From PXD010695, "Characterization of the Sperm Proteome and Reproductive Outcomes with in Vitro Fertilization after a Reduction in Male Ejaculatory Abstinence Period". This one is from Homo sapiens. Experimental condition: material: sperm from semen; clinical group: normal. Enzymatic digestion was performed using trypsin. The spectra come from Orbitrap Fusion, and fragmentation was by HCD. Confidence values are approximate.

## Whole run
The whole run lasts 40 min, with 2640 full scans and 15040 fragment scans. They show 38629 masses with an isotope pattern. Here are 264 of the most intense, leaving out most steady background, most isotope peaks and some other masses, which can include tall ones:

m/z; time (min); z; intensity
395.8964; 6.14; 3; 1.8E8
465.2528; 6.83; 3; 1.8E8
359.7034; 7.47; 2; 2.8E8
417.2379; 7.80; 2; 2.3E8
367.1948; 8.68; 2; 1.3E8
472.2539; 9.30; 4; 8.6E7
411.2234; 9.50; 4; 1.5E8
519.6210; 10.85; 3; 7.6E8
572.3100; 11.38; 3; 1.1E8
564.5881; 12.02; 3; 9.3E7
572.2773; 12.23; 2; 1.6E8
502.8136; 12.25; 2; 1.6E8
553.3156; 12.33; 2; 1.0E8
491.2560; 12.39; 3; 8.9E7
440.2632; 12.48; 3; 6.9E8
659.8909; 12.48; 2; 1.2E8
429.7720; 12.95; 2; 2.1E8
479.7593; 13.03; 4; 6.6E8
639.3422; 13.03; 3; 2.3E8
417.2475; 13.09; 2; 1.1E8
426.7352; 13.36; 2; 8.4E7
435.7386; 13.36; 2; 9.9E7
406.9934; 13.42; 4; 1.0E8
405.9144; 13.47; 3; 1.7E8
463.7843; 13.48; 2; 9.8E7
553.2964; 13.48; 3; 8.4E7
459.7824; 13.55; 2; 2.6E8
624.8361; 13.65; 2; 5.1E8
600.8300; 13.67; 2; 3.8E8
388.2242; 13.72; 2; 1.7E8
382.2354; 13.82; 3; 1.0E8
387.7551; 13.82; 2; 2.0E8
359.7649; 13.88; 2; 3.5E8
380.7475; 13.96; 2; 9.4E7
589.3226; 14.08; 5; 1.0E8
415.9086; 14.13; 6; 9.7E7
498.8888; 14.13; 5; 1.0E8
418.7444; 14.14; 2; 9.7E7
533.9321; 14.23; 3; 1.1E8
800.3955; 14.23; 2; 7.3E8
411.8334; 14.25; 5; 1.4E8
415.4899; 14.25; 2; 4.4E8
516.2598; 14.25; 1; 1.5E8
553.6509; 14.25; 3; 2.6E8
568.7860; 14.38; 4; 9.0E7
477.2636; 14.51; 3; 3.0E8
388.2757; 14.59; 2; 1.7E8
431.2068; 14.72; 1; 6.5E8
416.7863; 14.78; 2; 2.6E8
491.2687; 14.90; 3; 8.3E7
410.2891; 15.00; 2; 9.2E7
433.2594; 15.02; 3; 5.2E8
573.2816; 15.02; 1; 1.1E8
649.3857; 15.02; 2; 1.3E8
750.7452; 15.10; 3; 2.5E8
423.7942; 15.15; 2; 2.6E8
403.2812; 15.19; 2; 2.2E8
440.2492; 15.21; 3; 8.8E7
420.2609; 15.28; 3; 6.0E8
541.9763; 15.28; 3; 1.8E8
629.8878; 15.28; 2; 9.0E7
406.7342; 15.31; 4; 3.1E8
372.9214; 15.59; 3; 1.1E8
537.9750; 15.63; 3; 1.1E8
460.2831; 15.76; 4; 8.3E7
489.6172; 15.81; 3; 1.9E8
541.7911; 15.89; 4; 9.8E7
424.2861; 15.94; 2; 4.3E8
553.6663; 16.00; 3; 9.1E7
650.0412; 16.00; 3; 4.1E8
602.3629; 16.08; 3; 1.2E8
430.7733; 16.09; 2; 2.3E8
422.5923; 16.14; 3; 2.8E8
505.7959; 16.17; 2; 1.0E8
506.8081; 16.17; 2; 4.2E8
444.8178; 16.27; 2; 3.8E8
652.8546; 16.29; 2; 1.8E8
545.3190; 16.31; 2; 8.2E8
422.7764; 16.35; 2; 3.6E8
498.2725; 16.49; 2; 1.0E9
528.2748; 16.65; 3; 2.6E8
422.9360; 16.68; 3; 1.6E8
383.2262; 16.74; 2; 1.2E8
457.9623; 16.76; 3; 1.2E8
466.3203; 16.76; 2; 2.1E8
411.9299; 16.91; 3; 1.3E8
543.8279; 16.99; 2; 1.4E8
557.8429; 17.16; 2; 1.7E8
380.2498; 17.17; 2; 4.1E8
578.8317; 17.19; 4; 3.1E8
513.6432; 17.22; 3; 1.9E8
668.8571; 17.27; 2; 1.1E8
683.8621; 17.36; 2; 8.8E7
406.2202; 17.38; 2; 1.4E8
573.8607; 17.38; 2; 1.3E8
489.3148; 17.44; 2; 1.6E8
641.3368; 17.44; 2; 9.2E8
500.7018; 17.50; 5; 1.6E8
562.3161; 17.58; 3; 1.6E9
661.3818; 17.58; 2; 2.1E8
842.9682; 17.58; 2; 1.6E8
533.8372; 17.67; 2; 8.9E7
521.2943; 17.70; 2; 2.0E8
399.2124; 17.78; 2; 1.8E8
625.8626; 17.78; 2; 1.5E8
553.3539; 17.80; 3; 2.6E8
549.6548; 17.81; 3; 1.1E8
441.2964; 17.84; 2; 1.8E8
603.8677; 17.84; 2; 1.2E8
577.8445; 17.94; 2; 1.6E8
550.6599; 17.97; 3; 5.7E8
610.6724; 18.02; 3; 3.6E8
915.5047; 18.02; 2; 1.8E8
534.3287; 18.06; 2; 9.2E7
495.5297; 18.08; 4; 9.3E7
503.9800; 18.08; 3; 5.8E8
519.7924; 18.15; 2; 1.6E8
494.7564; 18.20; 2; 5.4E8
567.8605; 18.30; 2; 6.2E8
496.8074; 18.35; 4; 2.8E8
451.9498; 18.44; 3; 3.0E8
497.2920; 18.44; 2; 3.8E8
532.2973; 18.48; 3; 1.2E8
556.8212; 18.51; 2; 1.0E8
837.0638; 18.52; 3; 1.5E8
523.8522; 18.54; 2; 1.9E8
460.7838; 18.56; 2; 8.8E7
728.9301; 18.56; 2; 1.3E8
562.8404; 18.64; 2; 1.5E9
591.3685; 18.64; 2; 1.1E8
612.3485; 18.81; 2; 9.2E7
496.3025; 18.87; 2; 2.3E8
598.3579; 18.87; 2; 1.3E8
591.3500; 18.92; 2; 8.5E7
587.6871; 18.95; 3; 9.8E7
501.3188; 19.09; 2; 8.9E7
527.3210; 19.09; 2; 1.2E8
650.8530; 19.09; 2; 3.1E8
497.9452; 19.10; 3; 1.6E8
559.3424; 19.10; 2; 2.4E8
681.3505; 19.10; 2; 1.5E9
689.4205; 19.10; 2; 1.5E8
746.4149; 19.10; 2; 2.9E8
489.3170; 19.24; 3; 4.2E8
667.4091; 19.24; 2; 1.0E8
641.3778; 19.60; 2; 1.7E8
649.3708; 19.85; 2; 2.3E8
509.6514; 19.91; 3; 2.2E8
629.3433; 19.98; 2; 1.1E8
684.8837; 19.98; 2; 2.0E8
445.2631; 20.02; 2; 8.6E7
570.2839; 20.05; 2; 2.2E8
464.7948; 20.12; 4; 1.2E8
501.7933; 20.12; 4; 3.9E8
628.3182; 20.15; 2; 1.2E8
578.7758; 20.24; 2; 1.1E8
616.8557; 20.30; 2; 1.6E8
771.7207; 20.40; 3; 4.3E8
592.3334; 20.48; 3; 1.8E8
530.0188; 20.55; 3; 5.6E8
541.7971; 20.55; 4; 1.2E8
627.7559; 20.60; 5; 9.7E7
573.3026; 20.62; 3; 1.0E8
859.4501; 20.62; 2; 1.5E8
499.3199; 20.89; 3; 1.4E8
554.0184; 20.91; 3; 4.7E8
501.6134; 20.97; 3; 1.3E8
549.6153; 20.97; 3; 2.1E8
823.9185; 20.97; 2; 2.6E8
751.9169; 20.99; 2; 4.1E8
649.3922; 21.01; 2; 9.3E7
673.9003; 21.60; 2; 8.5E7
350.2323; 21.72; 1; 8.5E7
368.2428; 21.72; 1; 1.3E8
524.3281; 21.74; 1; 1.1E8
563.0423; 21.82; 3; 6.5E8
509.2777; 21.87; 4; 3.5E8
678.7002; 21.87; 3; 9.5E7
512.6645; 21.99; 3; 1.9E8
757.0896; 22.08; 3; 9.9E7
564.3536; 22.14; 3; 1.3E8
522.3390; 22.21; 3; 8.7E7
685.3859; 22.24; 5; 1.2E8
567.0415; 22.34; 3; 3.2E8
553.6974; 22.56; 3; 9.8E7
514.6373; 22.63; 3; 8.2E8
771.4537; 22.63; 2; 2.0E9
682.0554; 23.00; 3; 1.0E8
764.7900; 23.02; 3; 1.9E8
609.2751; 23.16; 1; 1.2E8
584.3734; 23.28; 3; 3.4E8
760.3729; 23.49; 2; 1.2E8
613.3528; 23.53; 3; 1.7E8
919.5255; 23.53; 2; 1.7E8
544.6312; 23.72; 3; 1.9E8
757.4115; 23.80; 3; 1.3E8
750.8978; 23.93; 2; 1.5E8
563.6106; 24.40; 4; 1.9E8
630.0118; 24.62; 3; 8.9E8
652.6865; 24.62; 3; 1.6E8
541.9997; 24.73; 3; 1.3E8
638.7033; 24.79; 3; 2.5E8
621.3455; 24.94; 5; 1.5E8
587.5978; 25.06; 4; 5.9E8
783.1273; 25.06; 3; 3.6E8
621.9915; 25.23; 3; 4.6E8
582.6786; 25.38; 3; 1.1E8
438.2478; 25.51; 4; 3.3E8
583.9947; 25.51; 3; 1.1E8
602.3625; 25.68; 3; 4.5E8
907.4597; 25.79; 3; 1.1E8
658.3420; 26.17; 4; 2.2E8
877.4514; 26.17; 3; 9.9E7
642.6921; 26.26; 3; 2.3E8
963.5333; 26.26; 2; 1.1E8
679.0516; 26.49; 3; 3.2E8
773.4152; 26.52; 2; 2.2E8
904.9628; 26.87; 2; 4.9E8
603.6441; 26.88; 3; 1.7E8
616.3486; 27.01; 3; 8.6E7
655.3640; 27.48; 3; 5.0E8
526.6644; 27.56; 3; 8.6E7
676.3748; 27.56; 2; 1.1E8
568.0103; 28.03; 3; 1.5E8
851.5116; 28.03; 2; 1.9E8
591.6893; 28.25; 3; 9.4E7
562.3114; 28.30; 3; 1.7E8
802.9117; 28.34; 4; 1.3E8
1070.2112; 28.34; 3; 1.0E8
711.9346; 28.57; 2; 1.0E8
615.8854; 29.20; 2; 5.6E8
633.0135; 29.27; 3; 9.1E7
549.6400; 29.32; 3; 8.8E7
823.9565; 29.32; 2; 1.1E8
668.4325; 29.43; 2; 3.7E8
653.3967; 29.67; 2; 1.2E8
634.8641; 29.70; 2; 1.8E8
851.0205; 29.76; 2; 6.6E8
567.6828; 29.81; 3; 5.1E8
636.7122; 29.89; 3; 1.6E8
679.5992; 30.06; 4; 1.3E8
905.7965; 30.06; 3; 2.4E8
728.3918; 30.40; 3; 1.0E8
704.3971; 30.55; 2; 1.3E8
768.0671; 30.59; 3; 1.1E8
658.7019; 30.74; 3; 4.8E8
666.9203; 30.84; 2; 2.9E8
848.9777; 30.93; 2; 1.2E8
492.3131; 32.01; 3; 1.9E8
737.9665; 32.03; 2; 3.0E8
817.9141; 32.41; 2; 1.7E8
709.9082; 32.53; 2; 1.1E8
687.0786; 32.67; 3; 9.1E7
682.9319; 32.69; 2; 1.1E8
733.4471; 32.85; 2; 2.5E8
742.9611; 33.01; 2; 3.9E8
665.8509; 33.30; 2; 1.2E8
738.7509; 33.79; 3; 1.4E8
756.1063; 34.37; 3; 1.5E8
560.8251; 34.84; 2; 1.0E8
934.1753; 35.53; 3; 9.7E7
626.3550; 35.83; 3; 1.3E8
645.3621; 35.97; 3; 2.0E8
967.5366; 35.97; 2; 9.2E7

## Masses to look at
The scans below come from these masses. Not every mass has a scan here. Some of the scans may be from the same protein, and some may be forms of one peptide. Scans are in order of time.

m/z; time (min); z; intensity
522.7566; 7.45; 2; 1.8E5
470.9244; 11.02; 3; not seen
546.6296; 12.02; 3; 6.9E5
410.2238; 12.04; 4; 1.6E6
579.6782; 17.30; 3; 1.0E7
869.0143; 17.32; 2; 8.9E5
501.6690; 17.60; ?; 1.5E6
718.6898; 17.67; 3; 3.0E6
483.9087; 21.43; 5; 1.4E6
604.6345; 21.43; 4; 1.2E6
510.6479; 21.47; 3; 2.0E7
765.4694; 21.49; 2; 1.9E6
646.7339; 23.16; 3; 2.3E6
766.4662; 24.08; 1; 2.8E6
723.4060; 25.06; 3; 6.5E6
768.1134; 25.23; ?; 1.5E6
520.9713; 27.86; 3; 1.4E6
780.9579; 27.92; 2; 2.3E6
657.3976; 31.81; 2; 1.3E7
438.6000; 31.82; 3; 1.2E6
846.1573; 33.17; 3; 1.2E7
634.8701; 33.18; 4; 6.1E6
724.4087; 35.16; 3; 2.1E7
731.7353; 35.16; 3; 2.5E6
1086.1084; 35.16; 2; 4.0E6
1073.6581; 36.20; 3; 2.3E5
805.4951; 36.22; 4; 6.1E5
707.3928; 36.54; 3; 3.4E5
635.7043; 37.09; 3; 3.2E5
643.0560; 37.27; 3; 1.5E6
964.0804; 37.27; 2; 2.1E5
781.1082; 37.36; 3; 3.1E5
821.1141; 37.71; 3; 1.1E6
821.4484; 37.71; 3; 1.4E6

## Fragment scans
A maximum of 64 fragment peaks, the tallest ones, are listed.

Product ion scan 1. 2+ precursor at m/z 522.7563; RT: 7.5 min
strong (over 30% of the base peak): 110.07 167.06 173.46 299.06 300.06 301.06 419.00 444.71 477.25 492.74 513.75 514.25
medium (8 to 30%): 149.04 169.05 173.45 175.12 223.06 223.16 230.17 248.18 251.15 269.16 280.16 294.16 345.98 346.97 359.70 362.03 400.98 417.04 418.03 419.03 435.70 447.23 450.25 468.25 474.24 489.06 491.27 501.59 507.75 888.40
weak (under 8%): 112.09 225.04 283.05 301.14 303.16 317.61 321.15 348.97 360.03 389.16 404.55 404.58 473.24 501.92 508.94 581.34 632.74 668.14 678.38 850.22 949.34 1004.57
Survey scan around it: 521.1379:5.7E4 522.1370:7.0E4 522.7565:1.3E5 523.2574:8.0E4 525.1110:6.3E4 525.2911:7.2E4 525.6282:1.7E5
First choice: unidentified

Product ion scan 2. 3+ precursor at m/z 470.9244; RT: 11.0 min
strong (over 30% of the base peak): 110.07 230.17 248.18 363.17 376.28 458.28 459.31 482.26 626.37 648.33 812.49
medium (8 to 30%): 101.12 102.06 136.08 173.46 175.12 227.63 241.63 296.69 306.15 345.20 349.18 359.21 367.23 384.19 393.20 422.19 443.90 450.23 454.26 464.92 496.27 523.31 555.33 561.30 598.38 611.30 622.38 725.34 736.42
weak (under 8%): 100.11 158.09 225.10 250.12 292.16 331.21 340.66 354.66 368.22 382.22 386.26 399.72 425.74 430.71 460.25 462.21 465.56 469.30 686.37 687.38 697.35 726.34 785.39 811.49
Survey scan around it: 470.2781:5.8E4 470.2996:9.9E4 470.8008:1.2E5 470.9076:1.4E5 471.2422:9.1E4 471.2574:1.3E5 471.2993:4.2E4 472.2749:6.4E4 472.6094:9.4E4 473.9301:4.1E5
First choice: (tmt)-EVPAHSTEVGR
Probability correct: 0.99
Not ruled out: none found
Explained peaks:
- imm E, 102.06
- imm H, 110.07
- y1-NH3, 158.09
- y1, 175.12
- intact tag, 230.17
- y3, 331.21
- b1, 359.21
- b5^2+, 382.22
- y7-H2O^2+, 384.19
- y7^2+, 393.20
- b6^2+, 425.74
- b2, 458.28
- y4, 460.25
- precursor-H2O^3+, 464.92
- b3, 555.33
- y5, 561.30
- a4, 598.38
- b4, 626.37
- y6, 648.33
- y7, 785.39

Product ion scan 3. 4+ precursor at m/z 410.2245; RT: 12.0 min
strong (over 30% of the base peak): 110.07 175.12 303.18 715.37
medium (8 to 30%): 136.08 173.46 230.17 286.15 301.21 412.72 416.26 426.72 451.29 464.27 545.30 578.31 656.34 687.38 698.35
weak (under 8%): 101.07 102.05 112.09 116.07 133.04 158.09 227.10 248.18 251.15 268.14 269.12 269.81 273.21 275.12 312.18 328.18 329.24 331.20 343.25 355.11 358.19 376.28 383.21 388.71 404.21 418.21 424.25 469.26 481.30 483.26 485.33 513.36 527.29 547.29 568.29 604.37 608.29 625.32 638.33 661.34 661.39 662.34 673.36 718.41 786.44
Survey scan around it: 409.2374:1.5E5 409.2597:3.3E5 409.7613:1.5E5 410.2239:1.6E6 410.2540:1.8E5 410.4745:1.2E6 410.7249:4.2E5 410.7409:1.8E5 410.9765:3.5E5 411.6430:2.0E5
First choice: (tmt)-AYNHHIQELQR
Probability correct: 0.99
Not ruled out: none found
Explained peaks:
- imm Q, 101.07
- imm E, 102.05
- imm H, 110.07
- imm R-NH3, 112.09
- imm Y, 136.08
- y1-NH3, 158.09
- y1, 175.12
- intact tag, 230.17
- int(HI), 251.15
- a1, 273.21
- int(HH), 275.12
- y2-NH3, 286.15
- b1, 301.21
- y2, 303.18
- y5-H2O^2+, 328.18
- b4^2+, 358.19
- y3, 416.26
- b5-NH3^2+, 418.21
- b5^2+, 426.72
- b2, 464.27
- b6^2+, 483.26
- y4-H2O, 527.29
- y4, 545.30
- b7^2+, 547.29
- b3, 578.31
- y5-NH3, 656.34
- y5, 673.36
- a4, 687.38
- b4-NH3, 698.35
- b4, 715.37
- y6, 786.44

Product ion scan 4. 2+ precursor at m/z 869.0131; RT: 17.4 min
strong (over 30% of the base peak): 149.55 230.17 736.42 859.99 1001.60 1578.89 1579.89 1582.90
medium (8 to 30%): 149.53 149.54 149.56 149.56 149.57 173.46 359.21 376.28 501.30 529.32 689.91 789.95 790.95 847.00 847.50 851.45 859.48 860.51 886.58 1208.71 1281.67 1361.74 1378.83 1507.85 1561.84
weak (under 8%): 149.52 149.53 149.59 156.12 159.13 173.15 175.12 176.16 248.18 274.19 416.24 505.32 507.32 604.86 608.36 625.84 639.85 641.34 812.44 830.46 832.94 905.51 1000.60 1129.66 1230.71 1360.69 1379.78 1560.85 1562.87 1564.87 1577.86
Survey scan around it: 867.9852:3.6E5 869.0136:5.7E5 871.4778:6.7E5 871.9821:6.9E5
First choice: (tmt)-EGIK(tmt)DGATMK(tmt)
Probability correct: 0.99
Not ruled out: none found
Explained peaks:
- intact tag, 230.17
- b1, 359.21
- y1, 376.28
- b2, 416.24
- b5^2+, 501.30
- y2, 507.32
- b3, 529.32
- y7^2+, 604.86
- y3, 608.36
- y9^2+, 689.91
- y5, 736.42
- y6, 851.45
- precursor-NH3^2+, 860.51
- b4, 886.58
- b5, 1001.60
- b7, 1129.66
- y7, 1208.71
- b8, 1230.71
- b9, 1361.74
- y9, 1378.83

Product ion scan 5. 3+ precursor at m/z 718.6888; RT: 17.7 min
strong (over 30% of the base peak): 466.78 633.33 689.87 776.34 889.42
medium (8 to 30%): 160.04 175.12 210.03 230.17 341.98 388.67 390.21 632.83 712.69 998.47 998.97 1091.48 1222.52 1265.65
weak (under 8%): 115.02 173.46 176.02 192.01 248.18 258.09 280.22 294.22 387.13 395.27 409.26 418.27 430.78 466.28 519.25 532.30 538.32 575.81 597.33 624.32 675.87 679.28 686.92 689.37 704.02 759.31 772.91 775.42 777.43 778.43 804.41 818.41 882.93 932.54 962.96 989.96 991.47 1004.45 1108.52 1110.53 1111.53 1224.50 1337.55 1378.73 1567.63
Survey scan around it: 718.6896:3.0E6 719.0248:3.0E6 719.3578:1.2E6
First choice: (tmt)-K(tmt)TEDMSDLPC(cam)ESQR
Probability correct: 0.99
Not ruled out: none found
Explained peaks:
- y1, 175.12
- intact tag, 230.17
- int(PC(cam)), 258.09
- b1^2+, 294.22
- int(PC(cam)E), 387.13
- y6^2+, 388.67
- y3, 390.21
- b3^2+, 409.26
- b4^2+, 466.78
- y4, 519.25
- b5^2+, 532.30
- b6^2+, 575.81
- b7-H2O^2+, 624.32
- b7^2+, 633.33
- y5, 679.28
- b8^2+, 689.87
- precursor-H2O^3+, 712.69
- y6-NH3, 759.31
- y6, 776.34
- b10^2+, 818.41
- b11^2+, 882.93
- y7, 889.42
- b4, 932.54
- y8, 1004.45
- y9, 1091.48
- y10, 1222.52
- b7, 1265.65
- y11, 1337.55
- b8, 1378.73
- y13, 1567.63

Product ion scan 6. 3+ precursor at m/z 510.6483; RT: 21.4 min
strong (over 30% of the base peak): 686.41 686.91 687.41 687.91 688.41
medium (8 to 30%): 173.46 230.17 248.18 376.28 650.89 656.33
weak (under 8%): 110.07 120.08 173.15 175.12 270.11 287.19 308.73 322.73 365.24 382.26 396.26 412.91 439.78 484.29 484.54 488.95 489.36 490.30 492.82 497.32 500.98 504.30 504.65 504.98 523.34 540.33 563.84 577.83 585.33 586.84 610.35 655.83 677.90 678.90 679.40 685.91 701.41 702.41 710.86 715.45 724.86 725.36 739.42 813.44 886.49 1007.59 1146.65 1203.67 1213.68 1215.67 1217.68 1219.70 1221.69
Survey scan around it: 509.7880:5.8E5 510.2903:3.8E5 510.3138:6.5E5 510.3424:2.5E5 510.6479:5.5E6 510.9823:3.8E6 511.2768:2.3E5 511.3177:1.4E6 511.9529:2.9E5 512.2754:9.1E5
First choice: (tmt)-GK(tmt)FSEFK(tmt)
Probability correct: 0.90
Not ruled out: none found
Explained peaks:
- imm F, 120.08
- intact tag, 230.17
- b1, 287.19
- b2^2+, 322.73
- y1, 376.28
- b3^2+, 396.26
- b4^2+, 439.78
- b5^2+, 504.30
- precursor-H2O^3+, 504.65
- precursor-H2O^3+ isotope, 504.98
- y2, 523.34
- b6^2+, 577.83
- y4, 739.42
- y5, 886.49
- b5, 1007.59

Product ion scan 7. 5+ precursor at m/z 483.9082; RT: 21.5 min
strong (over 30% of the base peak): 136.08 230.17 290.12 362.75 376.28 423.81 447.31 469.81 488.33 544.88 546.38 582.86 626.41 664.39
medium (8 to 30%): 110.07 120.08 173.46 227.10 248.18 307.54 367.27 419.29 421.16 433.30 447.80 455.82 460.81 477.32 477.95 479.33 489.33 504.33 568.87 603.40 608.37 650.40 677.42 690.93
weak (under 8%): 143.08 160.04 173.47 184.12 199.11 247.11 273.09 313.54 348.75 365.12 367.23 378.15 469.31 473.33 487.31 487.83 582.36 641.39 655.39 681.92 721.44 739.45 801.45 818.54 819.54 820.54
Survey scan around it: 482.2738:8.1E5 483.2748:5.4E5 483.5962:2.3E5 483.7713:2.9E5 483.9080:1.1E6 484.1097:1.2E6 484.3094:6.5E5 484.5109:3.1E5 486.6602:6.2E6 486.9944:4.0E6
First choice: (tmt)-HK(tmt)LTPEYLELK(tmt)K(tmt)
Probability correct: 0.99
Not ruled out: none found
Explained peaks:
- imm H, 110.07
- imm Y, 136.08
- b1^2+, 184.12
- int(TP), 199.11
- int(PE), 227.10
- intact tag, 230.17
- b4^3+, 313.54
- b2^2+, 362.75
- b1, 367.23
- y2^2+, 367.27
- y1, 376.28
- b3^2+, 419.29
- y3^2+, 423.81
- b4-H2O^2+, 460.81
- b4^2+, 469.81
- y4-H2O^2+, 479.33
- y4^2+, 488.33
- y5^2+, 544.88
- b6^2+, 582.86
- y6^2+, 626.41
- b7-H2O^2+, 655.39
- b7^2+, 664.39
- y7-H2O^2+, 681.92
- y7^2+, 690.93
- y8^2+, 739.45
- b3-NH3, 820.54

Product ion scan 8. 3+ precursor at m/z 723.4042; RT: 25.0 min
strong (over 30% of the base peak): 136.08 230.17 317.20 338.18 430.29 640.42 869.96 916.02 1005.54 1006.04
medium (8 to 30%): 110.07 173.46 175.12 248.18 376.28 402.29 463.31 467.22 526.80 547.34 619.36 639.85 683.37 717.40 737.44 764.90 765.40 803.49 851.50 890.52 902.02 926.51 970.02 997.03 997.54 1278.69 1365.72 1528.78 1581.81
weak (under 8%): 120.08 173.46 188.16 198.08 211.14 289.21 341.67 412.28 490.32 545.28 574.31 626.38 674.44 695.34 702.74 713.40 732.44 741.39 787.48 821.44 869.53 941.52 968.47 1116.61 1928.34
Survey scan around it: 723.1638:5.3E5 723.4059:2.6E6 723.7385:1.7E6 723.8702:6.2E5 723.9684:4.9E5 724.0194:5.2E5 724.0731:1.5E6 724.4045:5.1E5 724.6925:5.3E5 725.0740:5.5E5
First choice: (tmt)-SLPIYSPEK(tmt)VEEYR
Probability correct: 0.99
Not ruled out: none found
Explained peaks:
- imm Y, 136.08
- y1, 175.12
- int(LP), 211.14
- intact tag, 230.17
- a1, 289.21
- b1, 317.20
- y2, 338.18
- a2, 402.29
- b2-H2O, 412.28
- b2, 430.29
- y3, 467.22
- y6^2+, 526.80
- y8^2+, 639.85
- b4, 640.42
- y9^2+, 683.37
- y5, 695.34
- precursor-H2O^3+, 717.40
- b9^2+, 737.44
- y10^2+, 764.90
- y10^2+ isotope, 765.40
- b5, 803.49
- y11^2+, 821.44
- b11^2+, 851.50
- y12^2+, 869.96
- b6, 890.52
- b12^2+, 916.02
- y13^2+, 926.51
- int(PEK(tmt)VEE), 941.52
- b8, 1116.61
- y8, 1278.69
- y9, 1365.72
- y10, 1528.78

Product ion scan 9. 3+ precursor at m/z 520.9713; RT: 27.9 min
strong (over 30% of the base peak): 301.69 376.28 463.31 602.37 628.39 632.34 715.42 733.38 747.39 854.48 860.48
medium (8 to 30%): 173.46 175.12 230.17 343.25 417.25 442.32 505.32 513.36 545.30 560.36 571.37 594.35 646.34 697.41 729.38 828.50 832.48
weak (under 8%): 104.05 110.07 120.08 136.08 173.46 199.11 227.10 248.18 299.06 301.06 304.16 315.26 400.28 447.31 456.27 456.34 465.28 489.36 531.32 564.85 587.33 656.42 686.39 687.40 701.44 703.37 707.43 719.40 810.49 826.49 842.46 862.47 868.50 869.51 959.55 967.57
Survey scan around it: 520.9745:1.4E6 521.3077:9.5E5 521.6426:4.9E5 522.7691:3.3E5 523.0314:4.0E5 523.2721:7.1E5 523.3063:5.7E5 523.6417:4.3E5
First choice: (tmt)-GLMDTIVPEK(tmt)
Probability correct: 0.90
Not ruled out: none found
Explained peaks:
- imm M, 104.05
- intact tag, 230.17
- y3^2+, 301.69
- y1, 376.28
- b2, 400.28
- y2, 505.32
- b3, 531.32
- y3, 602.37
- b4, 646.34
- y4, 701.44
- a5, 719.40
- b5-H2O, 729.38
- b5, 747.39
- a6, 832.48
- b6-H2O, 842.46
- b6, 860.48
- b7, 959.55

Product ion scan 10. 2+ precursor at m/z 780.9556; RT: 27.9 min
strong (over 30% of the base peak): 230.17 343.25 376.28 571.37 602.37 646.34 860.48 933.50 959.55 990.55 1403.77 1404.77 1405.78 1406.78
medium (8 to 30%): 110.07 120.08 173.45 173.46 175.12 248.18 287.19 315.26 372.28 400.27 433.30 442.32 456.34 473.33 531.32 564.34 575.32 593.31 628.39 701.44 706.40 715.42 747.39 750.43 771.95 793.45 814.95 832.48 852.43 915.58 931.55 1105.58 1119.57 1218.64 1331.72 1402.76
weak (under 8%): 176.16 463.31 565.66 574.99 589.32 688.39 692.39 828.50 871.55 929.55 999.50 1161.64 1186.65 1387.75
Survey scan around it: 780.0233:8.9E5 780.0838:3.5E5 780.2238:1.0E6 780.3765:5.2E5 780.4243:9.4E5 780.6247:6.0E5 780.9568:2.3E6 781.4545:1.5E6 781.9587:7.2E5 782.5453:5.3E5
Same neutral mass as scan 9, in a different charge state and at about the same time. Recurring here: that scan's b3, b4, b5, b6, b7, y1, y3 and y4.
First choice: (tmt)-GLMDTIVPEK(tmt)
Probability correct: 0.99
Not ruled out: none found
Explained peaks:
- intact tag, 230.17
- b1, 287.19
- a2, 372.28
- y1, 376.28
- b2, 400.27
- b3, 531.32
- y3, 602.37
- b4, 646.34
- y4, 701.44
- b5, 747.39
- precursor-H2O^2+, 771.95
- a6, 832.48
- b6, 860.48
- y6, 915.58
- a7, 931.55
- b7, 959.55
- y8, 1161.64

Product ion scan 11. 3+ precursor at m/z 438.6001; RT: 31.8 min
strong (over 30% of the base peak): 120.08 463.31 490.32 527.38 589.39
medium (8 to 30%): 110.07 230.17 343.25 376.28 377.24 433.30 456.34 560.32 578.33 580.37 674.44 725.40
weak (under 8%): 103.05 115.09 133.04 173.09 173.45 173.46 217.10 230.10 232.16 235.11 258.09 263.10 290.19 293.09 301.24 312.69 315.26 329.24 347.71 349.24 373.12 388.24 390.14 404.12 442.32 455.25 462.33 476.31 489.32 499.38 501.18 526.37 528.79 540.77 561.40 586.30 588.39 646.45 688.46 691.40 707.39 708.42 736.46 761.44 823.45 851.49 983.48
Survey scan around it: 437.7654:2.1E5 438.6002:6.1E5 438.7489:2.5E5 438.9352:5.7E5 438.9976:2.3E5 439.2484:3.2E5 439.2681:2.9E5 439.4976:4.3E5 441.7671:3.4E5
First choice: (tmt)-FLVFN(deam)SK(tmt)
Probability correct: 0.99
Not ruled out: none found
Explained peaks:
- imm F, 120.08
- intact tag, 230.17
- y2^2+, 232.16
- int(FN(deam)-CO), 235.11
- int(FN(deam)), 263.10
- a1, 349.24
- y1, 376.28
- b1, 377.24
- a2, 462.33
- y2, 463.31
- b2, 490.32
- y3-H2O, 560.32
- a3, 561.40
- y3, 578.33
- b3, 589.39
- y4-H2O, 707.39
- y4, 725.40
- b4, 736.46
- b5, 851.49

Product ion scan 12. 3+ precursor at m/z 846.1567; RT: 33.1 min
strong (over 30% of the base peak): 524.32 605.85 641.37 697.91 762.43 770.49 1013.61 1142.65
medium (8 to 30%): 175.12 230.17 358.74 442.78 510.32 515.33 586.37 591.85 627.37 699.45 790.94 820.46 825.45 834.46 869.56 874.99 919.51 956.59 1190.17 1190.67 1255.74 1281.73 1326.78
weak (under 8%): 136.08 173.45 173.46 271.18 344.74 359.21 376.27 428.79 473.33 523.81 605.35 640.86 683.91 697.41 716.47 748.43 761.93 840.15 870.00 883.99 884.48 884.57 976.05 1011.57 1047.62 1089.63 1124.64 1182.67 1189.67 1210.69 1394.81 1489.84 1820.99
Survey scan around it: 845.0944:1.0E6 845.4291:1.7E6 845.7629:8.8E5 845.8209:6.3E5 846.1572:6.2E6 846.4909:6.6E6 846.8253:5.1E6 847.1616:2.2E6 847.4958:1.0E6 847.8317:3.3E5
First choice: (tmt)-EK(tmt)PAYYALEGSVAIAGAVIR
Probability correct: 0.99
Not ruled out: none found
Explained peaks:
- imm Y, 136.08
- y1, 175.12
- intact tag, 230.17
- y2-NH3, 271.18
- b2^2+, 358.74
- b1, 359.21
- b4^2+, 442.78
- y5, 515.33
- b5^2+, 524.32
- y6, 586.37
- b6^2+, 605.85
- b7^2+, 641.37
- b8^2+, 697.91
- y7, 699.45
- b2, 716.47
- b9^2+, 762.43
- y8, 770.49
- b10^2+, 790.94
- b11-H2O^2+, 825.45
- b11^2+, 834.46
- precursor-H2O^3+, 840.15
- y9, 869.56
- b12-H2O^2+, 874.99
- b12^2+, 883.99
- b4, 884.57
- b13^2+, 919.51
- y10, 956.59
- b14^2+, 976.05
- b15^2+, 1011.57
- y11, 1013.61
- b5, 1047.62
- y19^2+, 1089.63
- y12-H2O, 1124.64
- y12, 1142.65
- b6, 1210.69
- y13, 1255.74
- b7, 1281.73
- y14, 1326.78
- b8, 1394.81
- y15, 1489.84
- y18, 1820.99

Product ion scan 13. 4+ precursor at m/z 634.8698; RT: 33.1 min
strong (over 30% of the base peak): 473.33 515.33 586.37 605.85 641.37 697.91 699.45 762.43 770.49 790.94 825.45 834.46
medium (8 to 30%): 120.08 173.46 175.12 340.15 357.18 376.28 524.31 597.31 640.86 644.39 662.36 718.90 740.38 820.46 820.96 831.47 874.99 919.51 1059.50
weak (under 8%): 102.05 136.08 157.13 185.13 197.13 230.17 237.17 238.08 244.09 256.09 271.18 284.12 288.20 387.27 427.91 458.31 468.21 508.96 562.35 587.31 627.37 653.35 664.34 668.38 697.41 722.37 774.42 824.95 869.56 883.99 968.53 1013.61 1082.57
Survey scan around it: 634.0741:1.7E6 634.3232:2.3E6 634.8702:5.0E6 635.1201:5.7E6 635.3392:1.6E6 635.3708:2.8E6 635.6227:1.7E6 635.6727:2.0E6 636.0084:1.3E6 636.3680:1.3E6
Same neutral mass as scan 12, at another charge and at about the same time. Recurring here: scan 12's b13^2+, y1, y5, y6, y7, y8, y9 and y11.
First choice: (tmt)-EK(tmt)PAYYALEGSVAIAGAVIR
Probability correct: 0.99
Not ruled out: none found
Explained peaks:
- imm E, 102.05
- imm Y, 136.08
- int(AL-CO), 157.13
- y1, 175.12
- int(AL), 185.13
- intact tag, 230.17
- y2-NH3, 271.18
- y2, 288.20
- y3, 387.27
- y4, 458.31
- y5, 515.33
- b5^2+, 524.31
- y6, 586.37
- b6^2+, 605.85
- b7^2+, 641.37
- b8^2+, 697.91
- y7, 699.45
- b9^2+, 762.43
- y8, 770.49
- b10^2+, 790.94
- b11-H2O^2+, 825.45
- b11^2+, 834.46
- y9, 869.56
- b12-H2O^2+, 874.99
- b12^2+, 883.99
- b13^2+, 919.51
- y11, 1013.61

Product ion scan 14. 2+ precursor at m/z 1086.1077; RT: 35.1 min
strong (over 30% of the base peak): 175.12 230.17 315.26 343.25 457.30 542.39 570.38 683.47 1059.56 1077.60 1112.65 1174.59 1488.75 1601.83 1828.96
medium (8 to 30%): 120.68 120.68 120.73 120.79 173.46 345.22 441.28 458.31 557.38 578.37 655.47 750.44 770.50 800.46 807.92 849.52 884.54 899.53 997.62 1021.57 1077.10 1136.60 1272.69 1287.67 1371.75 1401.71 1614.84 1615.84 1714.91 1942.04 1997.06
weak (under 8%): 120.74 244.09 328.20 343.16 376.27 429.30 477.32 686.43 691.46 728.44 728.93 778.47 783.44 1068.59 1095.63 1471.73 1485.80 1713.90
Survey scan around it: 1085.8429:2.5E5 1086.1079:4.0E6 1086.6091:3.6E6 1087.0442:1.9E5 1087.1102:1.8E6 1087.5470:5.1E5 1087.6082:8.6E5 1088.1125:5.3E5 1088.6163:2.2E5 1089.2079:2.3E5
First choice: (tmt)-LNIISNLDC(cam)VNEVIGIR
Probability correct: 0.99
Not ruled out: none found
Explained peaks:
- y1, 175.12
- intact tag, 230.17
- int(NE), 244.09
- a1, 315.26
- y3-NH3, 328.20
- int(NLD), 343.16
- b1, 343.25
- y3, 345.22
- a2, 429.30
- y4-NH3, 441.28
- b2, 457.30
- y4, 458.31
- a3, 542.39
- y5, 557.38
- b3, 570.38
- a4, 655.47
- b4, 683.47
- y6, 686.43
- b5, 770.50
- y7-NH3, 783.44
- y7, 800.46
- b6, 884.54
- y8, 899.53
- b7, 997.62
- y9, 1059.56
- precursor-H2O^2+, 1077.10
- precursor-NH3^2+, 1077.60
- b8-NH3, 1095.63
- b8, 1112.65
- y10, 1174.59
- b9, 1272.69
- y11, 1287.67
- b10, 1371.75
- y12, 1401.71
- y13-NH3, 1471.73
- b11, 1485.80
- y13, 1488.75
- y14, 1601.83
- b12, 1614.84
- b12 isotope, 1615.84
- b13, 1713.90
- y15, 1714.91
- y16, 1828.96

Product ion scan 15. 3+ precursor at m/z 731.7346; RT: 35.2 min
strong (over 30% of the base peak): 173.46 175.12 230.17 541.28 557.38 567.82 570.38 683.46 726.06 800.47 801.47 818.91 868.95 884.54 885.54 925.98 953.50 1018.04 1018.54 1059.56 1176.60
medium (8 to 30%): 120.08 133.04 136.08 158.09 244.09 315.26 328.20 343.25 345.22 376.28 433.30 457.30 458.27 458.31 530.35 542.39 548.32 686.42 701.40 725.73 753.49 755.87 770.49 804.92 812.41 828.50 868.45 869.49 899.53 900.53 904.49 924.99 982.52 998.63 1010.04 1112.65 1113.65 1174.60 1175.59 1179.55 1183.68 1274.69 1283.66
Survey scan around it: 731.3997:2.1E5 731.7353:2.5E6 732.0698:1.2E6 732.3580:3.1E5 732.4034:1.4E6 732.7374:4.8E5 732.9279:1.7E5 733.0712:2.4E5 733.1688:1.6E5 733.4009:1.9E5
Against scan 14, this peptide measures about 21.98 Da heavier. The peaks in common include scan 14's y1, y3, y4, y5, y6, y7, y8 and y9.
First choice: (tmt)-LNIISNLDC(cam)VNEVIGIR with a sodium ion in place of a proton (+21.982 Da); the site is not settled
Probability correct: 0.90
Not ruled out: none found
Explained peaks:
- imm C(cam), 133.04
- y1-NH3, 158.09
- y1, 175.12
- intact tag, 230.17
- int(NE), 244.09
- a1, 315.26
- y3-NH3, 328.20
- b1, 343.25
- y3, 345.22
- b2, 457.30
- y4, 458.31
- a3, 542.39
- y5, 557.38
- b3, 570.38
- b4, 683.46
- y6, 686.42
- precursor-H2O^3+, 725.73
- precursor-NH3^3+, 726.06
- y13^2+, 755.87
- b5, 770.49
- y7, 800.47
- y14^2+, 812.41
- y15^2+, 868.95
- b6, 884.54
- b6 isotope, 885.54
- y8, 899.53
- y16^2+, 925.98
- y9, 1059.56
- y10-NH3, 1179.55

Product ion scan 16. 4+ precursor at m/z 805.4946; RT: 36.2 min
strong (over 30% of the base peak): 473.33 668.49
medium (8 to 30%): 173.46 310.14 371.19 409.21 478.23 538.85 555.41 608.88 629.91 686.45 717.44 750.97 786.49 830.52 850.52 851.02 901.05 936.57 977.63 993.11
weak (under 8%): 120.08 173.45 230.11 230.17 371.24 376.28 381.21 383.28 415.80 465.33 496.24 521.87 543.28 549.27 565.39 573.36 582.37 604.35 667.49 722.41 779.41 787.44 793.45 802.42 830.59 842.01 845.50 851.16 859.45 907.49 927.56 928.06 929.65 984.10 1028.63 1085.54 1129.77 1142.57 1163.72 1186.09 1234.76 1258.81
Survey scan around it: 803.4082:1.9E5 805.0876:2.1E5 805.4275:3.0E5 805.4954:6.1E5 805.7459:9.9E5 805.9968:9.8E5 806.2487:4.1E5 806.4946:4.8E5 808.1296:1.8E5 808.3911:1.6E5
First choice: (tmt)-VLLLPPDVSALATQAEIESIVK(tmt)PK(tmt)
Probability correct: 0.99
Not ruled out: none found
Explained peaks:
- int(TQ), 230.11
- intact tag, 230.17
- int(PPD), 310.14
- y1, 376.28
- int(PPDV), 409.21
- y3^2+, 415.80
- y4^2+, 465.33
- y2, 473.33
- int(PPDVS), 496.24
- y5^2+, 521.87
- b3, 555.41
- y6^2+, 565.39
- y7^2+, 629.91
- b4, 668.49
- y8^2+, 686.45
- y9^2+, 750.97
- y10^2+, 786.49
- y3, 830.59
- y11-NH3^2+, 842.01
- y11^2+, 850.52
- y11^2+ isotope, 851.02
- y20^3+, 851.16
- y12^2+, 901.05
- y13-H2O^2+, 927.56
- y13-H2O^2+ isotope, 928.06
- y4, 929.65
- y13^2+, 936.57
- b7, 977.63
- y14-H2O^2+, 984.10
- y14^2+, 993.11
- y15^2+, 1028.63
- y6, 1129.77
- b9, 1163.72
- b10, 1234.76
- y7, 1258.81

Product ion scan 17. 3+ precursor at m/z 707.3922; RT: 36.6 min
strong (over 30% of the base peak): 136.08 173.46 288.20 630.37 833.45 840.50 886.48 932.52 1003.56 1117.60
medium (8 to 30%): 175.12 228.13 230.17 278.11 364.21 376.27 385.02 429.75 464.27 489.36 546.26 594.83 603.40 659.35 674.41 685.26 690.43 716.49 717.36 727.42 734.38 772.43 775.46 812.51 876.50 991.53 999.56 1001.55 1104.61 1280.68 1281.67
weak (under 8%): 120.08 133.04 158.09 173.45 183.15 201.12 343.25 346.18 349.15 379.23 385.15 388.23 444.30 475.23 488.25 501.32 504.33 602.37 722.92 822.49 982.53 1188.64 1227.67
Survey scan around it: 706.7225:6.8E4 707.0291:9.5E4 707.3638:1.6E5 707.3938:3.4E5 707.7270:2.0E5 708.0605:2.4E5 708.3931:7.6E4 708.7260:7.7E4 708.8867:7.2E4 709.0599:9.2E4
First choice: (tmt)-LTGEPLYNAVVW(diox)LDLR
Probability correct: 0.45
Not ruled out: (tmt)-ITGEPLYNAVVW(diox)LDLR, probability 0.45
Explained peaks under the best match:
- imm Y, 136.08
- y1-NH3, 158.09
- y1, 175.12
- intact tag, 230.17
- int(YN), 278.11
- y2, 288.20
- b1, 343.25
- int(YNA), 349.15
- b2, 444.30
- int(PLYN), 488.25
- b3, 501.32
- a4, 602.37
- b4, 630.37
- y5-NH3, 717.36
- b5, 727.42
- y5, 734.38
- a6, 812.51
- b6-H2O, 822.49
- y6, 833.45
- b6, 840.50
- y7, 932.52
- b7, 1003.56
- b8, 1117.60
- b9, 1188.64

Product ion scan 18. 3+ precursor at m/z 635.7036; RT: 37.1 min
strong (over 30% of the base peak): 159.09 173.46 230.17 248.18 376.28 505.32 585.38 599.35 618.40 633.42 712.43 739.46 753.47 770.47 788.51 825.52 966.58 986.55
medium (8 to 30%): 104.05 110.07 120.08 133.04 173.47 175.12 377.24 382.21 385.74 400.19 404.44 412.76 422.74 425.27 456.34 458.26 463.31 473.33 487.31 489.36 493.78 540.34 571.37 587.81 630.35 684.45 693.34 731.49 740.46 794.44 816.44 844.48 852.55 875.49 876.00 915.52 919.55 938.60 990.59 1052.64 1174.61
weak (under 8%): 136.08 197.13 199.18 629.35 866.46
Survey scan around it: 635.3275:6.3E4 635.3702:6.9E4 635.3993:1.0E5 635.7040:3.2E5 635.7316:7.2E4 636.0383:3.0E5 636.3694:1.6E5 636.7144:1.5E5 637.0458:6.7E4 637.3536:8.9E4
First choice: (tmt)-LLDIC(cam)AAMGLLEK(tmt)
Probability correct: 0.99
Not ruled out: none found
Explained peaks:
- imm M, 104.05
- imm C(cam), 133.04
- intact tag, 230.17
- y1, 376.28
- b2, 456.34
- y2-H2O, 487.31
- y2, 505.32
- b3, 571.37
- y3, 618.40
- b4, 684.45
- y4, 731.49
- y5, 788.51
- b5, 844.48
- b6, 915.52
- y6, 919.55
- b7, 986.55
- y7, 990.59
- b9, 1174.61

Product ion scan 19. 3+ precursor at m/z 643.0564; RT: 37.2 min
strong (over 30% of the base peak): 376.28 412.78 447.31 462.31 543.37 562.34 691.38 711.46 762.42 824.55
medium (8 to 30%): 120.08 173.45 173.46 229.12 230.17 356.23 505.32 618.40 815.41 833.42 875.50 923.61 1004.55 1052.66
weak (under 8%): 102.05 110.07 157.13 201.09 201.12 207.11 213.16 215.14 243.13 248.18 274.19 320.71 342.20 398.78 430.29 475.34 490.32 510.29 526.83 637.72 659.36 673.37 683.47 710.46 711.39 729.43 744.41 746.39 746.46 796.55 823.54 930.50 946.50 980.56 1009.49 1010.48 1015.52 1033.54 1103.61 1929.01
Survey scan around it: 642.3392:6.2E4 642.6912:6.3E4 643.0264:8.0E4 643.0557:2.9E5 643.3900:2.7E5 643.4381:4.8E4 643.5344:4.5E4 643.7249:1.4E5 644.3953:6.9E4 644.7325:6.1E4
First choice: (tmt)-SLLPAIVELAEDAK(tmt)
Probability correct: 0.99
Not ruled out: none found
Explained peaks:
- imm E, 102.05
- int(AE), 201.09
- int(VE-CO), 201.12
- int(IV), 213.16
- int(EL-CO), 215.14
- int(VE), 229.12
- intact tag, 230.17
- int(EL), 243.13
- int(IVE), 342.20
- y1, 376.28
- b2, 430.29
- y2, 447.31
- int(PAIVE), 510.29
- b3, 543.37
- y3, 562.34
- y4-H2O, 673.37
- a5, 683.47
- y4, 691.38
- b5, 711.46
- y5-H2O, 744.41
- y5, 762.42
- a6, 796.55
- b6, 824.55
- y6, 875.50
- b7, 923.61
- y7, 1004.55
- b8, 1052.66
- y8, 1103.61

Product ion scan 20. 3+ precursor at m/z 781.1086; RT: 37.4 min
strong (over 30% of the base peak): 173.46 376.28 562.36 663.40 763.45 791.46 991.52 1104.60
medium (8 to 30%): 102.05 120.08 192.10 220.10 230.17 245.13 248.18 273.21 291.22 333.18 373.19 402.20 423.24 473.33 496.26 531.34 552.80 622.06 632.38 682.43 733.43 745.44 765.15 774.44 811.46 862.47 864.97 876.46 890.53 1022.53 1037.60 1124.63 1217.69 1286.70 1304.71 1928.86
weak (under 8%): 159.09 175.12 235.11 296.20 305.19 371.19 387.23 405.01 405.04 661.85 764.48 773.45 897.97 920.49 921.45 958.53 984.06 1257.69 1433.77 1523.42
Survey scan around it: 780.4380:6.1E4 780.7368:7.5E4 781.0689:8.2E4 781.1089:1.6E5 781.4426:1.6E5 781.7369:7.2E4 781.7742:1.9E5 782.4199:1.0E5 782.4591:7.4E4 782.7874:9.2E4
First choice: (tmt)-TTVTTEELLSFVQTWK(tmt)
Probability correct: 0.99
Not ruled out: none found
Explained peaks:
- imm E, 102.05
- imm F, 120.08
- imm W, 159.09
- intact tag, 230.17
- int(SF), 235.11
- y1, 376.28
- y4-H2O^2+, 387.23
- b3, 531.34
- y2, 562.36
- b4, 632.38
- y3, 663.40
- b5, 733.43
- y4-H2O, 773.45
- y4-NH3, 774.44
- y4, 791.46
- b6, 862.47
- y5, 890.53
- b7, 991.52
- y6, 1037.60
- b8, 1104.60
- y7, 1124.63
- b9, 1217.69
- b10-H2O, 1286.70
- b10, 1304.71
- b11-H2O, 1433.77

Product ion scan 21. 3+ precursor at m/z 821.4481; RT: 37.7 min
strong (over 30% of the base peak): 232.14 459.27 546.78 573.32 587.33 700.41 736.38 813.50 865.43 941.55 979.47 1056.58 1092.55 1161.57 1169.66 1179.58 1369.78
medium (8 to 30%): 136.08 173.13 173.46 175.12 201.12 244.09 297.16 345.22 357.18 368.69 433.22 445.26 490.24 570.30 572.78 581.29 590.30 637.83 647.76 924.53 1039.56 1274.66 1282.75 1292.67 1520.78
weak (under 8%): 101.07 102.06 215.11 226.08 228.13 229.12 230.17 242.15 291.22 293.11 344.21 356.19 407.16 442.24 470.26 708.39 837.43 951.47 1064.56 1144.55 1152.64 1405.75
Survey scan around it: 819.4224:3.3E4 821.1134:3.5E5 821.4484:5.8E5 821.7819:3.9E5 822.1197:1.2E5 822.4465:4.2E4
First choice: (tmt)-NTQYENLSILDQILQNIGR via the M+1 peak
Probability correct: 0.99
Not ruled out: none found
Explained peaks:
- imm Q, 101.07
- imm E, 102.06
- imm Y, 136.08
- int(LS-CO), 173.13
- y1, 175.12
- int(LS), 201.12
- y2-NH3, 215.11
- int(EN-H2O), 226.08
- int(NL), 228.13
- int(LD), 229.12
- intact tag, 230.17
- y2, 232.14
- int(QI), 242.15
- int(EN), 244.09
- int(YE), 293.11
- b1, 344.21
- y3, 345.22
- int(LQN), 356.19
- int(ENL), 357.18
- int(YEN), 407.16
- y4-NH3, 442.24
- b2, 445.26
- y4, 459.27
- int(ILDQ), 470.26
- y5-NH3, 570.30
- b3, 573.32
- y5, 587.33
- y6, 700.41
- a4, 708.39
- b4, 736.38
- y7, 813.50
- a5, 837.43
- b5, 865.43
- y8-NH3, 924.53
- y8, 941.55
- a6, 951.47
- b6, 979.47
- y9-NH3, 1039.56
- y9, 1056.58
- a7, 1064.56
- b7, 1092.55
- y10-NH3, 1152.64
- b8-H2O, 1161.57
- y10, 1169.66
- b8, 1179.58
- b9-H2O, 1274.66
- y11, 1282.75
- b9, 1292.67
- y12, 1369.78
- b10, 1405.75
- b11, 1520.78

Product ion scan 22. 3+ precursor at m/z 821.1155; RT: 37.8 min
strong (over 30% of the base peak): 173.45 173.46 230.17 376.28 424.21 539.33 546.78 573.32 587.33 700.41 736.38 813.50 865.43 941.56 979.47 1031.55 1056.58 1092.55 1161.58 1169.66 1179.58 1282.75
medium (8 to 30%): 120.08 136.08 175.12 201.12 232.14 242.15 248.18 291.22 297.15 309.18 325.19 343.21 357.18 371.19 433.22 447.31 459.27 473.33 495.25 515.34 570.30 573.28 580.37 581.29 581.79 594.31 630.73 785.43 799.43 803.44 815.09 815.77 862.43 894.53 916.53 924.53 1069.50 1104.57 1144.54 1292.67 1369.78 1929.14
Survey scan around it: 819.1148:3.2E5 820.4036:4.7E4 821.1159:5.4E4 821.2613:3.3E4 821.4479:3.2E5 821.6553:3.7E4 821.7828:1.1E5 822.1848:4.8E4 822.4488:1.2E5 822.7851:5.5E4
First choice: (tmt)-NTQYENLSILDQILQNIGR
Probability correct: 0.99
Not ruled out: none found
Explained peaks:
- imm Y, 136.08
- y1, 175.12
- int(LS), 201.12
- intact tag, 230.17
- y2, 232.14
- int(QI), 242.15
- int(ENL), 357.18
- y4, 459.27
- y5-NH3, 570.30
- b3, 573.32
- y5, 587.33
- y6, 700.41
- b4, 736.38
- y7, 813.50
- b5, 865.43
- y8-NH3, 924.53
- y8, 941.56
- b6, 979.47
- y9, 1056.58
- b7, 1092.55
- b8-H2O, 1161.58
- y10, 1169.66
- b8, 1179.58
- y11, 1282.75
- b9, 1292.67
- y12, 1369.78

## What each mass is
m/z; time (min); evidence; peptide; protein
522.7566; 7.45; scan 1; no label; -
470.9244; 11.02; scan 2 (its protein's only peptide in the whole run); (tmt)-EVPAHSTEVGR; LRRFIP1 (rests on one peptide)
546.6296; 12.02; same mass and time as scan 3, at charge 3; (tmt)-AYNHHIQELQR; VPS18
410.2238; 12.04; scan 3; (tmt)-AYNHHIQELQR; VPS18
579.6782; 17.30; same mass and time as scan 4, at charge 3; (tmt)-EGIK(tmt)DGATMK(tmt); AKT1
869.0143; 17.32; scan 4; (tmt)-EGIK(tmt)DGATMK(tmt); AKT1
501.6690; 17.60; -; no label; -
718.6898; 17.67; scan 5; (tmt)-K(tmt)TEDMSDLPC(cam)ESQR; POC1B
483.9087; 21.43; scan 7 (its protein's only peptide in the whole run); (tmt)-HK(tmt)LTPEYLELK(tmt)K(tmt); ERLIN1 (rests on one peptide)
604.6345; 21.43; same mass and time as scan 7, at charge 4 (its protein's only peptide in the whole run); (tmt)-HK(tmt)LTPEYLELK(tmt)K(tmt); ERLIN1 (rests on one peptide)
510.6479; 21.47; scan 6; (tmt)-GK(tmt)FSEFK(tmt); POC1B
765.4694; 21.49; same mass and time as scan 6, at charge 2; (tmt)-GK(tmt)FSEFK(tmt); POC1B
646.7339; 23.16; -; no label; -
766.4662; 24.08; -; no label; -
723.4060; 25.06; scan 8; (tmt)-SLPIYSPEK(tmt)VEEYR; MYO1B
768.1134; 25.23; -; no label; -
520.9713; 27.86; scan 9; (tmt)-GLMDTIVPEK(tmt); CCDC180
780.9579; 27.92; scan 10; (tmt)-GLMDTIVPEK(tmt); CCDC180
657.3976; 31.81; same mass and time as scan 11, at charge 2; (tmt)-FLVFN(deam)SK(tmt); GK2 (or a close relative)
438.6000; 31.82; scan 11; (tmt)-FLVFN(deam)SK(tmt); GK2 (or a close relative)
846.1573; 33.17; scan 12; (tmt)-EK(tmt)PAYYALEGSVAIAGAVIR; GK2
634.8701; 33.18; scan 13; (tmt)-EK(tmt)PAYYALEGSVAIAGAVIR; GK2
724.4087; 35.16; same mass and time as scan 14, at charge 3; (tmt)-LNIISNLDC(cam)VNEVIGIR; PPP2R1A (or a close relative)
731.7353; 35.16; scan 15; (tmt)-LNIISNLDC(cam)VNEVIGIR + a sodium ion in place of a proton (+21.982 Da) (site open); PPP2R1A (or a close relative)
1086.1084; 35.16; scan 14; (tmt)-LNIISNLDC(cam)VNEVIGIR; PPP2R1A (or a close relative)
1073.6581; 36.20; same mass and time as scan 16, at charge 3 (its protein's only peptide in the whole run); (tmt)-VLLLPPDVSALATQAEIESIVK(tmt)PK(tmt); RTN4 (rests on one peptide)
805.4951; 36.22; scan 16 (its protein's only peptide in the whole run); (tmt)-VLLLPPDVSALATQAEIESIVK(tmt)PK(tmt); RTN4 (rests on one peptide)
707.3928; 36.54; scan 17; (tmt)-LTGEPLYNAVVW(diox)LDLR (I or L uncertain); GK2 (or a close relative)
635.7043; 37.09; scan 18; (tmt)-LLDIC(cam)AAMGLLEK(tmt); ASMTL
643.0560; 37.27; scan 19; (tmt)-SLLPAIVELAEDAK(tmt); PPP2R1A (or a close relative)
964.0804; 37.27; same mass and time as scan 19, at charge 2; (tmt)-SLLPAIVELAEDAK(tmt); PPP2R1A (or a close relative)
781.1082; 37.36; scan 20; (tmt)-TTVTTEELLSFVQTWK(tmt); CCDC180
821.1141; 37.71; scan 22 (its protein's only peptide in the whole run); (tmt)-NTQYENLSILDQILQNIGR; SPACA7 (rests on one peptide)
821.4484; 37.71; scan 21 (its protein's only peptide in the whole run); (tmt)-NTQYENLSILDQILQNIGR via the M+1 peak; SPACA7 (rests on one peptide)

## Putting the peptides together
- Scans 5 and 6: 2 peptides of POC1 centriolar protein homolog B (POC1B, Q8TC44). These scans cover residues 93-99 and 409-422 of its 478 residues.
- Scans 9, 10 and 20: 2 peptides of Coiled-coil domain-containing protein 180 (CCDC180, Q9P1Z9). These scans cover residues 155-164 and 1165-1180 of its 1701 residues.
- Scans 11, 12, 13 and 17: 3 peptides of Glycerol kinase 2 (GK2, Q14410). These scans cover residues 25-31, 103-118 and 311-330 of its 553 residues. 2 of the peptides could also come from a close relative.
- Scans 14, 15 and 19: 2 peptides of Serine/threonine-protein phosphatase 2A 65 kDa regulatory subunit A alpha isoform (PPP2R1A, P30153). These scans cover residues 382-398 and 403-416 of its 589 residues. Each could also come from a close relative.